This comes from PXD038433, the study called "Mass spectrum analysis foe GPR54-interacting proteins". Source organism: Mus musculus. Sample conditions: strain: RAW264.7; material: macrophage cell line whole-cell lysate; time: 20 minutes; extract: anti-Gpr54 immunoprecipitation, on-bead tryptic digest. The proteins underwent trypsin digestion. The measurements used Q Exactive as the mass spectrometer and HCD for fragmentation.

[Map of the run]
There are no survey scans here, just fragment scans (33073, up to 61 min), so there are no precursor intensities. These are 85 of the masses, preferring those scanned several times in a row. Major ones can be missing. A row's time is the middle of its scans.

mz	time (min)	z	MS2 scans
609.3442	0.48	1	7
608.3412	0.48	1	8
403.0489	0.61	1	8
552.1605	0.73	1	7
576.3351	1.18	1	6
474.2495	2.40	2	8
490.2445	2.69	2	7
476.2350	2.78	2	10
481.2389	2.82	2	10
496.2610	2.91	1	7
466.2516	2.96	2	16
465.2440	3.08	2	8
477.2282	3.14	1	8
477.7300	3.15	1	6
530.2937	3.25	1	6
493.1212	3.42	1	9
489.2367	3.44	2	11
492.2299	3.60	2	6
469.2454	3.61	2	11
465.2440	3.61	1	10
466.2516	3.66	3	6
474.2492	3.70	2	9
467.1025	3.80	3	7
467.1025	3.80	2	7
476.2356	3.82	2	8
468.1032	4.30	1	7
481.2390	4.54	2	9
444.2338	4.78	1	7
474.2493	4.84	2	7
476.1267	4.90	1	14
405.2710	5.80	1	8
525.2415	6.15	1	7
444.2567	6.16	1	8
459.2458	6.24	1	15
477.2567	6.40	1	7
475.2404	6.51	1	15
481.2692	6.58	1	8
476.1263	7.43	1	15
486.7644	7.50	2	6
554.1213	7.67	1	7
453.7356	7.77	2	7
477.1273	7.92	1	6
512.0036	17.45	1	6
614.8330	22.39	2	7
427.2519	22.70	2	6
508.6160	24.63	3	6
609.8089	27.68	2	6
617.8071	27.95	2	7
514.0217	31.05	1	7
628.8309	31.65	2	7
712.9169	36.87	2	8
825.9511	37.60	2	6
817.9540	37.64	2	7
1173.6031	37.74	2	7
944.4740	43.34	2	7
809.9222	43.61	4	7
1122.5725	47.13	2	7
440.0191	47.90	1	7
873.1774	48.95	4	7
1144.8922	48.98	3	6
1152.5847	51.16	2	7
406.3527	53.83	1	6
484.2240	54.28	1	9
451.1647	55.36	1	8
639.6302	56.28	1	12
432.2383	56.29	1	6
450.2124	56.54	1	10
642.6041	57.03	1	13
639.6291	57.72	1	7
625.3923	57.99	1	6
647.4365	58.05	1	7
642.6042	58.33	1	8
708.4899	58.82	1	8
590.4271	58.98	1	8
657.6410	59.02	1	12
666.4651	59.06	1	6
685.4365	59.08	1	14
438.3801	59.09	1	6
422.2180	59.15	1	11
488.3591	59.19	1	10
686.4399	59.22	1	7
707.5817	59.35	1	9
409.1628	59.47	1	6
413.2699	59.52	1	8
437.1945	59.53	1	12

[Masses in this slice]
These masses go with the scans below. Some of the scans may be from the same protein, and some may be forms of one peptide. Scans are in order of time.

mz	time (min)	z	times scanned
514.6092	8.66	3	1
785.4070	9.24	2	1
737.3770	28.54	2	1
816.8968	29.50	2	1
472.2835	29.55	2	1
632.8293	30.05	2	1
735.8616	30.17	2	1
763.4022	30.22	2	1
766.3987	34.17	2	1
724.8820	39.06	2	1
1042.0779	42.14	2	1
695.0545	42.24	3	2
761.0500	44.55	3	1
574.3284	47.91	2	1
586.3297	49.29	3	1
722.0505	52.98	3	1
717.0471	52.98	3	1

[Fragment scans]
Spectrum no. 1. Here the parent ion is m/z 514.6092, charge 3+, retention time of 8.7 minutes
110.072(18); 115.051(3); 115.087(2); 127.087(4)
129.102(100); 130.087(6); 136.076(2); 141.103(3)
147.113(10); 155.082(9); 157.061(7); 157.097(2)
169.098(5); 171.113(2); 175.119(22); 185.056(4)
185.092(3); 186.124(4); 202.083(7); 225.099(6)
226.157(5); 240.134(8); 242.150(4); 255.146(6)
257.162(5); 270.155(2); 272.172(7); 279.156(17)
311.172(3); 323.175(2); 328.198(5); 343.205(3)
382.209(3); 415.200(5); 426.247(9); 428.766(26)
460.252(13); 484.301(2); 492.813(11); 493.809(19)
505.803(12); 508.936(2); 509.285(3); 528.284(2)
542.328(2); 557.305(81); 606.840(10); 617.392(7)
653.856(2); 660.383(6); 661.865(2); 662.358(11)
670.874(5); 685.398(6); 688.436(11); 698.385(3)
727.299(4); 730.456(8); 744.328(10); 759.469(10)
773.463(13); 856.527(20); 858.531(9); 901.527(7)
Matched peaks:
557.31: y5
175.12: y1
279.16: y5^2+
460.25: y4
662.36: y12-17^2+
744.33: b7
606.84: y11^2+
272.17: y2
202.08: b2
255.15: y2-17
685.40: y6
670.87: y12^2+
185.06: b2-17
727.30: b7-17
343.21: y6^2+
661.87: y12-18^2+
508.94: precursor-17^3+
Plausible peptides:
1. SNQNGKDLKPSTPR | 0.99
Protein: Nucleophosmin (Npm1, Q61937)

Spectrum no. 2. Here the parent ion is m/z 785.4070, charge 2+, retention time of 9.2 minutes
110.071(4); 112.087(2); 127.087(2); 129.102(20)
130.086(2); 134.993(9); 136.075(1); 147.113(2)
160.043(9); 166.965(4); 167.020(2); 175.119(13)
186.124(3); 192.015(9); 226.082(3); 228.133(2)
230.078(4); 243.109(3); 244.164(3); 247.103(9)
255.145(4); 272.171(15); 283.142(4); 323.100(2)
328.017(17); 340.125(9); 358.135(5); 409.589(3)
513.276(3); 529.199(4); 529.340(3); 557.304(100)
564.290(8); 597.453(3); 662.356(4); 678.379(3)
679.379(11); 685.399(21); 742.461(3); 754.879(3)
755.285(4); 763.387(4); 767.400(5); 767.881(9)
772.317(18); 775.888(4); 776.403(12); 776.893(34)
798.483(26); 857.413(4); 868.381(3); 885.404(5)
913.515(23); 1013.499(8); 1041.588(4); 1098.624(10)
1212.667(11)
Compared with scan 1, the neutral mass is about 27.99 Da heavier. Recurring here: that scan's y1, y2, y5 and y6. Moved by the same mass: scan 1's b2 to 230.08, b7 to 772.32.
Matched peaks:
557.30: y5
776.89: precursor-17^2+
798.48: y7
913.52: y8
685.40: y6
772.32: b7
272.17: y2
175.12: y1
776.40: precursor-18^2+
1212.67: y11
1098.62: y10
340.13: b3-18
1013.50: b9
358.14: b3
885.40: b8
255.15: y2-17
529.20: b5
755.29: b7-17
857.41: a8
230.08: b2
662.36: y12-17^2+
868.38: b8-17
243.11: int(NQ)
186.12: int(GK)
112.09: R-17 immonium
Plausible peptides:
1. (fo)-SNQNGKDLKPSTPR | 0.85
Protein: Nucleophosmin (Npm1, Q61937)

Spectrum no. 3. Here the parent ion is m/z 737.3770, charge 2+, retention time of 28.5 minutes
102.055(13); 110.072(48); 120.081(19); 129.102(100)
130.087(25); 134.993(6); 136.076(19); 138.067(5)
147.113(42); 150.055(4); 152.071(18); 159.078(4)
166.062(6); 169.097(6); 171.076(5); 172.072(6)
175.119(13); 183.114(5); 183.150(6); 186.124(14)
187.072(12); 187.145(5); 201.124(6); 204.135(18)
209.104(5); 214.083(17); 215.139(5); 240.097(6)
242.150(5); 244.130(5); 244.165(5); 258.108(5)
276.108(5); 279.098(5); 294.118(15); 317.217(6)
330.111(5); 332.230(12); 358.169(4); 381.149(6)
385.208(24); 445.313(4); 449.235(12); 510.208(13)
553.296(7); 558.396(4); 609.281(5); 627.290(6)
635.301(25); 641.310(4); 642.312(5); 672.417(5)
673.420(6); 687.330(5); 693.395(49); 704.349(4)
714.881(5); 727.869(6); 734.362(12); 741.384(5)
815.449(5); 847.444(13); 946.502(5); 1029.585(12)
Matched peaks:
129.10: y1-18
110.07: H immonium
147.11: y1
635.30: y7
130.09: y1-17
120.08: F immonium
204.14: y2
294.12: b2
186.12: y2-18
102.06: E immonium
847.44: y9
510.21: b4-18
449.24: y5
734.36: y8
381.15: b3
627.29: b5
166.06: b1
946.50: y10
609.28: b5-18
138.07: a1
276.11: b2-18
Plausible peptides:
1. (fo)-HQSFVLVGETGSGK | 0.90
Protein: ATP-dependent RNA helicase DHX15 (Dhx15, O35286)

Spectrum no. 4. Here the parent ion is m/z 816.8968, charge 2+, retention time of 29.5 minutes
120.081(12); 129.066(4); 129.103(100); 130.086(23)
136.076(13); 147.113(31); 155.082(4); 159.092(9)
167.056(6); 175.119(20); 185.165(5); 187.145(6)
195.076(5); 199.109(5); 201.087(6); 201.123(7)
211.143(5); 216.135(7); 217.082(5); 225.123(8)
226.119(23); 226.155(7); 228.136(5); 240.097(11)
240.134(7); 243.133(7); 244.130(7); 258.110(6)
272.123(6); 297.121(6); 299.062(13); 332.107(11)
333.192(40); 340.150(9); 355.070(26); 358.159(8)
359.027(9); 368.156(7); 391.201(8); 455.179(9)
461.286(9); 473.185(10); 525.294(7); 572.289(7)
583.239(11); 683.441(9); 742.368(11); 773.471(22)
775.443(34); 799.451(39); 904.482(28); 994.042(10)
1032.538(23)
Matched peaks:
129.10: y1-18
333.19: y2
775.44: y6
147.11: y1
904.48: y7
130.09: y1-17
1032.54: y8
583.24: b5-18
332.11: int(TDD)
473.19: b4
461.29: y3
340.15: b3-18
455.18: b4-18
159.09: W immonium
358.16: b3
225.12: b2-18
572.29: y9-17^2+
243.13: b2
Plausible peptides:
1. (fo)-ITDDQQESLNKWK | 0.85
Protein: Lupus La protein homolog (Ssb, P32067)

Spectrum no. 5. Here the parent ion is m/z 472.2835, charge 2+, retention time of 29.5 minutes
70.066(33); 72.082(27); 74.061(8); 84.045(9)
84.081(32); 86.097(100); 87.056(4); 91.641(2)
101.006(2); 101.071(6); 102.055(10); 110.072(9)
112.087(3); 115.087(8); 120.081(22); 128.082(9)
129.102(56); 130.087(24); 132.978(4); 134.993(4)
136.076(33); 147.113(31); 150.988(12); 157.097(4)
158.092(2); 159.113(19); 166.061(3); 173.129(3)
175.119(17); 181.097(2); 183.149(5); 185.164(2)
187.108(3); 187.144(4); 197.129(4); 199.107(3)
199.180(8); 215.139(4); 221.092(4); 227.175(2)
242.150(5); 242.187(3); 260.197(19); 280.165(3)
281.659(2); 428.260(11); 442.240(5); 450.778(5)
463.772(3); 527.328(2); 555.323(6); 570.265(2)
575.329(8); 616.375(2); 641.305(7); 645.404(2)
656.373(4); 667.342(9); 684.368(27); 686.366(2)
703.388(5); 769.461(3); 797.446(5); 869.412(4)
Matched peaks:
86.10: L/I immonium
129.10: a1
84.08: K-17 immonium
147.11: y1
684.37: b5
130.09: y1-17
260.20: y2
102.06: E immonium
667.34: b5-17
84.05: E-18 immonium
555.32: b4
797.45: b6
442.24: b3
157.10: b1
656.37: a5
769.46: y6-18
463.77: precursor-17^2+
242.19: y2-18
112.09: R-17 immonium
527.33: a4
Plausible peptides:
1. (carb)-IREIELK | 0.90
Protein: Serine/arginine-rich splicing factor 9 (Srsf9, Q9D0B0) (or a close relative)

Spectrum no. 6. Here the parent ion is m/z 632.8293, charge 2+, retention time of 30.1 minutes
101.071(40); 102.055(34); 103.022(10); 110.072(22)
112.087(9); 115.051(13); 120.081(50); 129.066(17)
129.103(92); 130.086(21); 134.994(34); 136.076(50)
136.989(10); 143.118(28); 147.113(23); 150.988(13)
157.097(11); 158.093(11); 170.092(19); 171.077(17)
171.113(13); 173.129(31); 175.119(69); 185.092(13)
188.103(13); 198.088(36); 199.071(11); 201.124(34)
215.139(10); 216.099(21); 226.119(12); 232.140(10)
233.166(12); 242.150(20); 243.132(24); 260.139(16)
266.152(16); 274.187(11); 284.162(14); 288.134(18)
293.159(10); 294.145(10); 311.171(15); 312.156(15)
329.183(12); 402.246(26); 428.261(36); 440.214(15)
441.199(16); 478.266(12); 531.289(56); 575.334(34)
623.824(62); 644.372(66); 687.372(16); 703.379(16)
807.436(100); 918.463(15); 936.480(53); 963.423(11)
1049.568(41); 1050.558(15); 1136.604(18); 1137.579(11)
Matched peaks:
807.44: y6
175.12: y1
644.37: y5
623.82: precursor-18^2+
531.29: y4
936.48: y7
136.08: Y immonium
1049.57: y8
101.07: a1
198.09: b2-18
201.12: int(SL)
102.06: E immonium
173.13: int(SL-28)
402.25: y3
243.13: int(LE)
216.10: b2
1136.60: y9
441.20: b4-17
918.46: y7-18
440.21: b4-18
312.16: b3-17
311.17: b3-18
188.10: a2
329.18: b3
199.07: b2-17
274.19: y2
158.09: y1-17
215.14: int(LE-28)
112.09: R-17 immonium
Plausible peptides:
1. QSLEYLEQVR | 0.99
Protein: GTP-binding protein 4 (Gtpbp4, Q99ME9)

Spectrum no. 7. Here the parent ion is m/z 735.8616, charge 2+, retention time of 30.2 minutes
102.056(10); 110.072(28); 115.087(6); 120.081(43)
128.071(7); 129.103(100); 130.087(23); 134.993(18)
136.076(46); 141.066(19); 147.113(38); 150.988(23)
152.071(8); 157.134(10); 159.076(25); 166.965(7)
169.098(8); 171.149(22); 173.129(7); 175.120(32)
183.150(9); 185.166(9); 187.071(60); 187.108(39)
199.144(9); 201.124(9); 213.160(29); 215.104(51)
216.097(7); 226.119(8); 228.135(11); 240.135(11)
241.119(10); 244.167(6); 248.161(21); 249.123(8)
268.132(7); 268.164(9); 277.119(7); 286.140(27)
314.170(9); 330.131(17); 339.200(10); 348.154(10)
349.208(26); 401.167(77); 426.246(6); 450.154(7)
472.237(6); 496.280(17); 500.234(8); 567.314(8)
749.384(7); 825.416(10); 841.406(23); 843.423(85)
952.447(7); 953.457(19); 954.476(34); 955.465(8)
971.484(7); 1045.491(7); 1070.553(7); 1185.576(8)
Matched peaks:
129.10: y1-18
843.42: y7
401.17: b4
187.07: b2
215.10: int(DV)
136.08: Y immonium
120.08: F immonium
187.11: int(DV-28)
147.11: y1
286.14: b3
349.21: y3
159.08: a2
130.09: y1-17
248.16: y2
330.13: int(DVD)
496.28: y4
228.14: int(VQ)
825.42: y7-18
348.15: int(P(ox)YA)
314.17: int(VDV)
249.12: int(FT)
500.23: b5
1185.58: y10
567.31: y5
1070.55: y9
277.12: int(P(ox)Y)
971.48: y8
268.13: b3-18
472.24: a5
Plausible peptides:
1. ADVDVQP(ox)YAFTTK | 0.75
Protein: GTP-binding protein 4 (Gtpbp4, Q99ME9), if the peptide is right

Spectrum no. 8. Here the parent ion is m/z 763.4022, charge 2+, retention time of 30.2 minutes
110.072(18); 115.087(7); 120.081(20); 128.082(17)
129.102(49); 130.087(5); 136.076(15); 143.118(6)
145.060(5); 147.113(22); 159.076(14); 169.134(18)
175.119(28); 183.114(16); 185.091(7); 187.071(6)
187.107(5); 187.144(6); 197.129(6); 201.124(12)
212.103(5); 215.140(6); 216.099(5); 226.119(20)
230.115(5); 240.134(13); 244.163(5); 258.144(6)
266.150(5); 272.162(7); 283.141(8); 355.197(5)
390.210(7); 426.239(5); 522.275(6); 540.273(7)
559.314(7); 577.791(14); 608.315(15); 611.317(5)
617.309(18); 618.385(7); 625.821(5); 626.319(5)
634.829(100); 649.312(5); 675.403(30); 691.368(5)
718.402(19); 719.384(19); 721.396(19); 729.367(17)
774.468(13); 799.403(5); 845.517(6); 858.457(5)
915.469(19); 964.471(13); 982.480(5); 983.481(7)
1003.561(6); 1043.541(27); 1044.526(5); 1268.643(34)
Matched peaks:
634.83: y12^2+
1268.64: y12
175.12: y1
1043.54: y10
120.08: F immonium
226.12: int(PQ)
915.47: y8
721.40: y6
110.07: H immonium
608.32: y5
577.79: y11-17^2+
240.13: b2-18
283.14: int(PQG)
540.27: b5
390.21: y3
258.14: b2
522.28: y10^2+
626.32: y12-17^2+
625.82: y12-18^2+
216.10: int(SQ)
858.46: y7
611.32: b6
145.06: b1
691.37: y13^2+
355.20: b3
Plausible peptides:
1. (carb)-TLPQGAGHLAFSQR | 0.90
Protein: WD repeat-containing protein 46 (Wdr46, Q9Z0H1)

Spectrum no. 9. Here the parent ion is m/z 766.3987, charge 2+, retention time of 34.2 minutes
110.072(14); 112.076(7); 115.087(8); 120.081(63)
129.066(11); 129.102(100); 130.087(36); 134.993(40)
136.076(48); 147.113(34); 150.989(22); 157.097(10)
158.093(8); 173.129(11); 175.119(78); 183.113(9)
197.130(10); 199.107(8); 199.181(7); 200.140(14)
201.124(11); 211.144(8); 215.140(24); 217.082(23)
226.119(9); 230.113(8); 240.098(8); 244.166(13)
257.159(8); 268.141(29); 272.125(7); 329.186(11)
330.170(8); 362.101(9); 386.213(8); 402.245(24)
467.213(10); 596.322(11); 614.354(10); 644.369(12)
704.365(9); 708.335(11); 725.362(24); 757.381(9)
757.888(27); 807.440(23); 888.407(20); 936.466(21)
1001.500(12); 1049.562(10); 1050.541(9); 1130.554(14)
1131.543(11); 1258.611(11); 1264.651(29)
Against scan 6, the neutral mass is about 267.14 Da heavier. Recurring here: scan 6's y1, y3, y5, y6, y7 and y8. Moved by the same mass: scan 6's b3 to 596.32 (b5 here).
Matched peaks:
175.12: y1
136.08: Y immonium
1264.65: y10
268.14: b2
757.89: precursor-17^2+
402.25: y3
725.36: b6
807.44: y6
936.47: y7
888.41: b7
1130.55: b9
1001.50: b8
644.37: y5
596.32: b5
201.12: int(SL)
1258.61: b10
708.34: b6-17
173.13: int(SL-28)
1049.56: y8
183.11: int(SL-18)
757.38: precursor-18^2+
257.16: y2-17
158.09: y1-17
Plausible peptides:
1. (pyro)-QRQSLEYLEQVR | 0.99
Protein: GTP-binding protein 4 (Gtpbp4, Q99ME9)

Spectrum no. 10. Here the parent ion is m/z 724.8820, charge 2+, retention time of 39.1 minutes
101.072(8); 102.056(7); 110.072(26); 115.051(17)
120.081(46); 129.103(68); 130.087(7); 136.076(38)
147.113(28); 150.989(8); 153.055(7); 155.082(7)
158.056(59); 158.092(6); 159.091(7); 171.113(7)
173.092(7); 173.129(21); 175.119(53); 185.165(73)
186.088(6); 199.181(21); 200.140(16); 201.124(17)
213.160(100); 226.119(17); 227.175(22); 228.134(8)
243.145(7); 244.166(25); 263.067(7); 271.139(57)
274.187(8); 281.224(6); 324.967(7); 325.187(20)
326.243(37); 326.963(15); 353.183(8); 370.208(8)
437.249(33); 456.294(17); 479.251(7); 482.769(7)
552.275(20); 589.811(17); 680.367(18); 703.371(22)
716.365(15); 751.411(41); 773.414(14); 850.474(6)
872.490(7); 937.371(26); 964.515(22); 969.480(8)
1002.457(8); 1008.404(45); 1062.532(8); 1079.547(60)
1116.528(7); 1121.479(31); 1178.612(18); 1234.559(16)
Matched peaks:
1079.55: y9
158.06: b1
271.14: b2
175.12: y1
751.41: y6
136.08: Y immonium
437.25: y3
964.52: y8
552.28: y4
1178.61: y10
680.37: y5
589.81: y10^2+
716.37: precursor-17^2+
274.19: y2
370.21: b3
353.18: b3-17
1062.53: y9-17
243.15: a2
482.77: y8^2+
158.09: y1-17
850.47: y7
Plausible peptides:
1. (carb)-NLVDNVAKDYVR | 0.90
Protein: GTP-binding protein 4 (Gtpbp4, Q99ME9)

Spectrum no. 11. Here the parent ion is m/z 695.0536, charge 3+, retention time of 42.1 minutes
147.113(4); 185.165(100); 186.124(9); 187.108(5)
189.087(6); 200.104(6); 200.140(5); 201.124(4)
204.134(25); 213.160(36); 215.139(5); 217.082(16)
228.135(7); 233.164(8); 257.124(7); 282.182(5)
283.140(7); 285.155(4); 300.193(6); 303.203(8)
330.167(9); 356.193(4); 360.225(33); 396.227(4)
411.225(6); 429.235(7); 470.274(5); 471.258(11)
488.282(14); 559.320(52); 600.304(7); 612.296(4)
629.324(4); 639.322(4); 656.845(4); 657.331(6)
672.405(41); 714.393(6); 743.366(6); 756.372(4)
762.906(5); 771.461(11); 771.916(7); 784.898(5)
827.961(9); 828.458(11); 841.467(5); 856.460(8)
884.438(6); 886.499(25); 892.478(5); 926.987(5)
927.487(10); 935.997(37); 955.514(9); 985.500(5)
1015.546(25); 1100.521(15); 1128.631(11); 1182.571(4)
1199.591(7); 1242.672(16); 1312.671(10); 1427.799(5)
Matched peaks:
185.17: a2
559.32: y6
672.41: y7
936.00: y18^2+
213.16: b2
360.23: y4
886.50: y9
204.13: y2
1015.55: y10
217.08: int(SE)
1242.67: y12
488.28: y5
471.26: y5-17
1128.63: y11
828.46: y16^2+ isotope
1312.67: b12
927.49: y18-17^2+
955.51: b9
330.17: int(ISE)
827.96: y16^2+
186.12: y2-18
303.20: y3
257.12: int(AQG)
228.14: int(LN)
429.24: b4
189.09: int(SE-28)
714.39: y14^2+
411.23: b4-18
200.10: int(AQ)
300.19: b3
892.48: y17^2+
841.47: b8
1427.80: y14
187.11: y2-17
926.99: y18-18^2+
282.18: b3-18
200.14: int(LN-28)
285.16: int(LNG)
656.85: b12^2+
147.11: y1
201.12: int(IS)
356.19: int(AQGV)
Plausible peptides:
1. VISELNGKNIEDVIAQGVGK | 0.99
Protein: Large ribosomal subunit protein P2 (Rplp2, P99027)

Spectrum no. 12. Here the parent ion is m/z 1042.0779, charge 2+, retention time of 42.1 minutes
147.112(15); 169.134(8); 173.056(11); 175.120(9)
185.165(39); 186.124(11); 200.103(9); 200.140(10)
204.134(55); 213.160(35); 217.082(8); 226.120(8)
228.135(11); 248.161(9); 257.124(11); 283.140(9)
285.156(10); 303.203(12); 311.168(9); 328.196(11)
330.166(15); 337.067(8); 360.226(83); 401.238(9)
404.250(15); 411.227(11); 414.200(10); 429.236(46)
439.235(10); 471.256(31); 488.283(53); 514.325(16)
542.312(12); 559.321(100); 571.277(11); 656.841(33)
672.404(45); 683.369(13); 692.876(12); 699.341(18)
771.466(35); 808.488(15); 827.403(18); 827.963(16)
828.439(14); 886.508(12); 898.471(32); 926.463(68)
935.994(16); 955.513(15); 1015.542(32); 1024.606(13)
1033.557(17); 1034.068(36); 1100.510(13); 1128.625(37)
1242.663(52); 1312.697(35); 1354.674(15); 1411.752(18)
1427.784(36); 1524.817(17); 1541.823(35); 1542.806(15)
The same neutral mass as scan 11, in a different charge state and at about the same time. Shared peaks include that scan's y7, y9, y10, y11, y12, y14, y16^2+ and y18^2+.
Matched peaks:
559.32: y6
360.23: y4
204.13: y2
488.28: y5
1242.66: y12
429.24: b4
672.40: y7
185.17: a2
1128.63: y11
1427.78: y14
1034.07: precursor-17^2+ isotope
213.16: b2
771.47: y8
1312.70: b12
1541.82: y15
656.84: b12^2+
1015.54: y10
471.26: y5-17
1411.75: b13
1033.56: precursor-17^2+
1524.82: b14
935.99: y18^2+
514.33: a5
827.96: y16^2+
147.11: y1
330.17: int(ISE)
955.51: b9
303.20: y3
886.51: y9
542.31: b5
257.12: int(AQG)
411.23: b4-18
228.14: int(LN)
186.12: y2-18
414.20: int(ELNG)
200.14: int(LN-28)
285.16: int(LNG)
401.24: a4
200.10: int(AQ)
217.08: int(SE)
Plausible peptides:
1. VISELNGKNIEDVIAQGVGK | 0.99
Protein: Large ribosomal subunit protein P2 (Rplp2, P99027)

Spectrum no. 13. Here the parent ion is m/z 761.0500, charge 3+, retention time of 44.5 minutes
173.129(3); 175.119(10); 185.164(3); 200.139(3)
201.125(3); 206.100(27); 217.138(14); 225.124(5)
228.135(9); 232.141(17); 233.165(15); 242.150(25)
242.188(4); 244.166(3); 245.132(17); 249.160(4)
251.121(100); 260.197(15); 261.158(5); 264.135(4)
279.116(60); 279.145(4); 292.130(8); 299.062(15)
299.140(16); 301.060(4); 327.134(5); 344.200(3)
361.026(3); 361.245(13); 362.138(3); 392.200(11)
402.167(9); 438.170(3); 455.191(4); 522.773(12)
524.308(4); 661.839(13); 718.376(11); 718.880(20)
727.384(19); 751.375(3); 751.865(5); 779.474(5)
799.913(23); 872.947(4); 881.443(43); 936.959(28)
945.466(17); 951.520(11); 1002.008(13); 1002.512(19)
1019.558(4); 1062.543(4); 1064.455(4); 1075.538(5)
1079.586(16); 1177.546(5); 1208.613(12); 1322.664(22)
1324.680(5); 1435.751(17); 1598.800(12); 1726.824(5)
Matched peaks:
251.12: a2
279.12: b2
881.44: y14^2+
936.96: y15-17^2+
242.15: int(LQ)
799.91: y13^2+
1322.66: y11
1002.51: y16^2+ isotope
945.47: y15^2+
1435.75: y12
299.14: int(YY-28)
1079.59: y9
233.17: int(FL-28)
260.20: y2
361.25: y3
1002.01: y16^2+
661.84: y11^2+
1208.61: y10
1598.80: y13
951.52: y8
718.38: y12^2+
392.20: b3
228.14: int(LN)
292.13: int(QY)
327.13: int(YY)
261.16: int(FL)
1075.54: y17^2+
779.47: y6
455.19: int(QYY)
242.19: y2-18
264.14: int(QY-28)
1062.54: y9-17
524.31: y4
872.95: y14-17^2+
200.14: int(LN-28)
Plausible peptides:
1. MFLQYYLNEQGDRVYTLK | 0.99
Protein: H/ACA ribonucleoprotein complex subunit 3 (Nop10, Q9CQS2)

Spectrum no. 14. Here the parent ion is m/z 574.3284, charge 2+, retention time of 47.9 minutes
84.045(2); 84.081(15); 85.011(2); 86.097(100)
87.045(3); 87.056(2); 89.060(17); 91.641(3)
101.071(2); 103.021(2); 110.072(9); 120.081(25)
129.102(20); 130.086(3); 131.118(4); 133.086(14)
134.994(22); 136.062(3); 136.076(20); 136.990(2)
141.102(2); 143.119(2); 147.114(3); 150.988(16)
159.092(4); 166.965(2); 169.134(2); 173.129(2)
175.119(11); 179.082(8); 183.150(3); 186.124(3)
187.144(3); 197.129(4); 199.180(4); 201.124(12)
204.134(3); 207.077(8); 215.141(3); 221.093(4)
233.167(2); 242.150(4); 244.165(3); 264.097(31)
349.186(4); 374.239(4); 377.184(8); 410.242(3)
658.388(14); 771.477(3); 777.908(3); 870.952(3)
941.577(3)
Matched peaks:
86.10: L/I immonium
264.10: b2
136.08: Y immonium
129.10: y1-18
84.08: K-17 immonium
658.39: y7
179.08: a1
377.18: b3
207.08: b1
374.24: y4
349.19: a3
147.11: y1
941.58: y10
771.48: y8
204.13: y2
130.09: y1-17
186.12: y2-18
87.06: N immonium
Plausible peptides:
1. (carb)-YGLIGLNGIGK | 0.90
Protein: ATP-binding cassette sub-family F member 2 (Abcf2, Q99LE6)

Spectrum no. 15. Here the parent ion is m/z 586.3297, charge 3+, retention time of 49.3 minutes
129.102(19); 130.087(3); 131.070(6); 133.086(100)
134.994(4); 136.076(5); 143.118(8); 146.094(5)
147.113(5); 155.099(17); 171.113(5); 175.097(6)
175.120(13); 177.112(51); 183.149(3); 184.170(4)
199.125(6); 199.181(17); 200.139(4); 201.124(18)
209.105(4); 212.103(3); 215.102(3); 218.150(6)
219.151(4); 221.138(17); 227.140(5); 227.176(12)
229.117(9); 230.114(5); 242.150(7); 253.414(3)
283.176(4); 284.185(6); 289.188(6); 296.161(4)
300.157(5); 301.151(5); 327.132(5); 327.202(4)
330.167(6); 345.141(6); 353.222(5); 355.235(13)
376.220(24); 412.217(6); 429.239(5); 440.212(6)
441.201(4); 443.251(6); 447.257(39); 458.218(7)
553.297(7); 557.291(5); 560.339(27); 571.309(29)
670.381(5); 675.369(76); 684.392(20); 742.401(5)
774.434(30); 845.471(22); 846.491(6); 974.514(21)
Matched peaks:
675.37: y7
447.26: y5
774.43: y8
571.31: b5
560.34: y6
376.22: y4
845.47: y9
974.51: y10
684.39: b6
129.10: y1-18
201.12: y2-17
199.18: a2
355.24: b3
227.18: b2
229.12: int(DI)
143.12: int(AV-28)
553.30: b5-18
242.15: int(LQ)
330.17: int(TDI)
345.14: int(QTD)
218.15: y2
289.19: y3
230.11: int(QT)
147.11: y1
300.16: int(VEA)
171.11: int(AV)
327.13: int(QTD-18)
301.15: int(ASAA)
200.14: y2-18
215.10: int(VD)
212.10: int(QT-18)
130.09: y1-17
Plausible peptides:
1. ILQTDIVEAVDIASAAK | 0.99
Protein: WD repeat-containing protein 46 (Wdr46, Q9Z0H1)

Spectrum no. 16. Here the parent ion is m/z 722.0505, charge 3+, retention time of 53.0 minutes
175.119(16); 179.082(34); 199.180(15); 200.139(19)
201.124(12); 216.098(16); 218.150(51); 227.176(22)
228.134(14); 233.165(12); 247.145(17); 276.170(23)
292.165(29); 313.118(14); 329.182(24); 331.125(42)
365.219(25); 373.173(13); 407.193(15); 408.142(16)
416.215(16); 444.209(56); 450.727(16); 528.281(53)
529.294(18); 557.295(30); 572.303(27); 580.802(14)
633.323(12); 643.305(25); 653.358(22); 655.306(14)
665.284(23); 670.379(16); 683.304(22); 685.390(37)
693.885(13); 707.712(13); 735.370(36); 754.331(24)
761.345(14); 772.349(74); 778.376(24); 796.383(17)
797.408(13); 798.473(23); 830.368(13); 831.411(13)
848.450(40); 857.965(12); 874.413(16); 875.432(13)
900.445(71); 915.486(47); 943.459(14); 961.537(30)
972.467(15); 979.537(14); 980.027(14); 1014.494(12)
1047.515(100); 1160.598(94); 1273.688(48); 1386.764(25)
Matched peaks:
1047.52: y8
1160.60: y9
772.35: y6
900.45: y7
444.21: int(DTNL)
528.28: y4
218.15: y2
1273.69: y10
915.49: y15^2+
331.13: int(DTN)
179.08: a1
365.22: y3
1386.76: y11
643.31: y5
778.38: b6
329.18: int(TNL)
754.33: y6-18
276.17: int(FK)
665.28: b5
653.36: y16^3+
227.18: int(LL)
200.14: y2-18
450.73: y7^2+
408.14: int(EDY)
216.10: int(TN)
199.18: int(LL-28)
228.13: int(NL)
979.54: y16^2+
761.35: b6-17
580.80: y9^2+
693.89: y11^2+
373.17: int(KED)
201.12: y2-17
857.97: y14^2+
Plausible peptides:
1. (carb)-YKDTNLLILFKEDYFAK | 0.70
2. YK(carb)DTNLLILFKEDYFAK | 0.15
Protein: Lupus La protein homolog (Ssb, P32067)

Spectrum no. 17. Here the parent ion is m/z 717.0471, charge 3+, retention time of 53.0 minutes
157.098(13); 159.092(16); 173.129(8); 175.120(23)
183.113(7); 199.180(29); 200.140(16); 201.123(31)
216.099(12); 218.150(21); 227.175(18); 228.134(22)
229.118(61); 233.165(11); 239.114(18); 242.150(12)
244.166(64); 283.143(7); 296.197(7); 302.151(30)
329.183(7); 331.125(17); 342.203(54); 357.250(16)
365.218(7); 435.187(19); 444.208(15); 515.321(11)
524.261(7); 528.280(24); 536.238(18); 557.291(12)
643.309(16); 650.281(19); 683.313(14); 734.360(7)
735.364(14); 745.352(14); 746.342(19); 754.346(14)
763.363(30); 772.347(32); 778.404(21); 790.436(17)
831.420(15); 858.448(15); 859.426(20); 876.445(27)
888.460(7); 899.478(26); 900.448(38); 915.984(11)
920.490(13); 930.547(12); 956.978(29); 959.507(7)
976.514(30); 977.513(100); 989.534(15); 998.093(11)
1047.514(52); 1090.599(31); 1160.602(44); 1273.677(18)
Matched peaks:
1047.51: y8
1160.60: y9
900.45: y7
772.35: y6
201.12: y2-17
763.36: b6
302.15: b2-18
876.45: b7
528.28: y4
218.15: y2
859.43: b7-17
746.34: b6-17
435.19: b3
650.28: b5
536.24: b4
1273.68: y10
331.13: int(DTN)
200.14: y2-18
643.31: y5
444.21: int(DTNL)
989.53: b8
754.35: y6-18
735.36: a6
745.35: b6-18
329.18: int(TNL)
365.22: y3
183.11: y3^2+
524.26: y8^2+
Plausible peptides:
1. (fo)-YKDTNLLILFKEDYFAK | 0.90
Protein: Lupus La protein homolog (Ssb, P32067)

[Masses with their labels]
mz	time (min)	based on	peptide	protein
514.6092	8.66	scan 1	SNQNGKDLKPSTPR	Npm1
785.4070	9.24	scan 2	(fo)-SNQNGKDLKPSTPR	Npm1
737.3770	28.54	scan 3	(fo)-HQSFVLVGETGSGK	Dhx15
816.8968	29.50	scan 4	(fo)-ITDDQQESLNKWK	Ssb
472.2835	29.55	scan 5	(carb)-IREIELK	Srsf9 (or a close relative)
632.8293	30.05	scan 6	QSLEYLEQVR	Gtpbp4
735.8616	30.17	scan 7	ADVDVQP(ox)YAFTTK (uncertain)	Gtpbp4, if the peptide is right
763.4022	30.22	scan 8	(carb)-TLPQGAGHLAFSQR	Wdr46
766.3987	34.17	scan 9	(pyro)-QRQSLEYLEQVR	Gtpbp4
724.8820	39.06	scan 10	(carb)-NLVDNVAKDYVR	Gtpbp4
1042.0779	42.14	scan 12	VISELNGKNIEDVIAQGVGK	Rplp2
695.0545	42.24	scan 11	VISELNGKNIEDVIAQGVGK	Rplp2
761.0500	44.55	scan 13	MFLQYYLNEQGDRVYTLK	Nop10
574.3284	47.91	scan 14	(carb)-YGLIGLNGIGK	Abcf2
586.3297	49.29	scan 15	ILQTDIVEAVDIASAAK	Wdr46
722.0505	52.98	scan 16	(carb)-YKDTNLLILFKEDYFAK (site uncertain)	Ssb
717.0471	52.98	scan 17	(fo)-YKDTNLLILFKEDYFAK	Ssb

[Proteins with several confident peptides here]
- Scans 4, 16 and 17: 2 peptides of Lupus La protein homolog (Ssb, P32067). These scans cover residues 175-191 and 317-329 of its 415 residues.
- Scans 6, 9 and 10: 3 peptides of GTP-binding protein 4 (Gtpbp4, Q99ME9). These scans cover residues 104-115 and 144-155 of its 634 residues. Scan 7 may belong here too.
- Scans 8 and 15: 2 peptides of WD repeat-containing protein 46 (Wdr46, Q9Z0H1). These scans cover residues 170-186 and 398-411 of its 622 residues.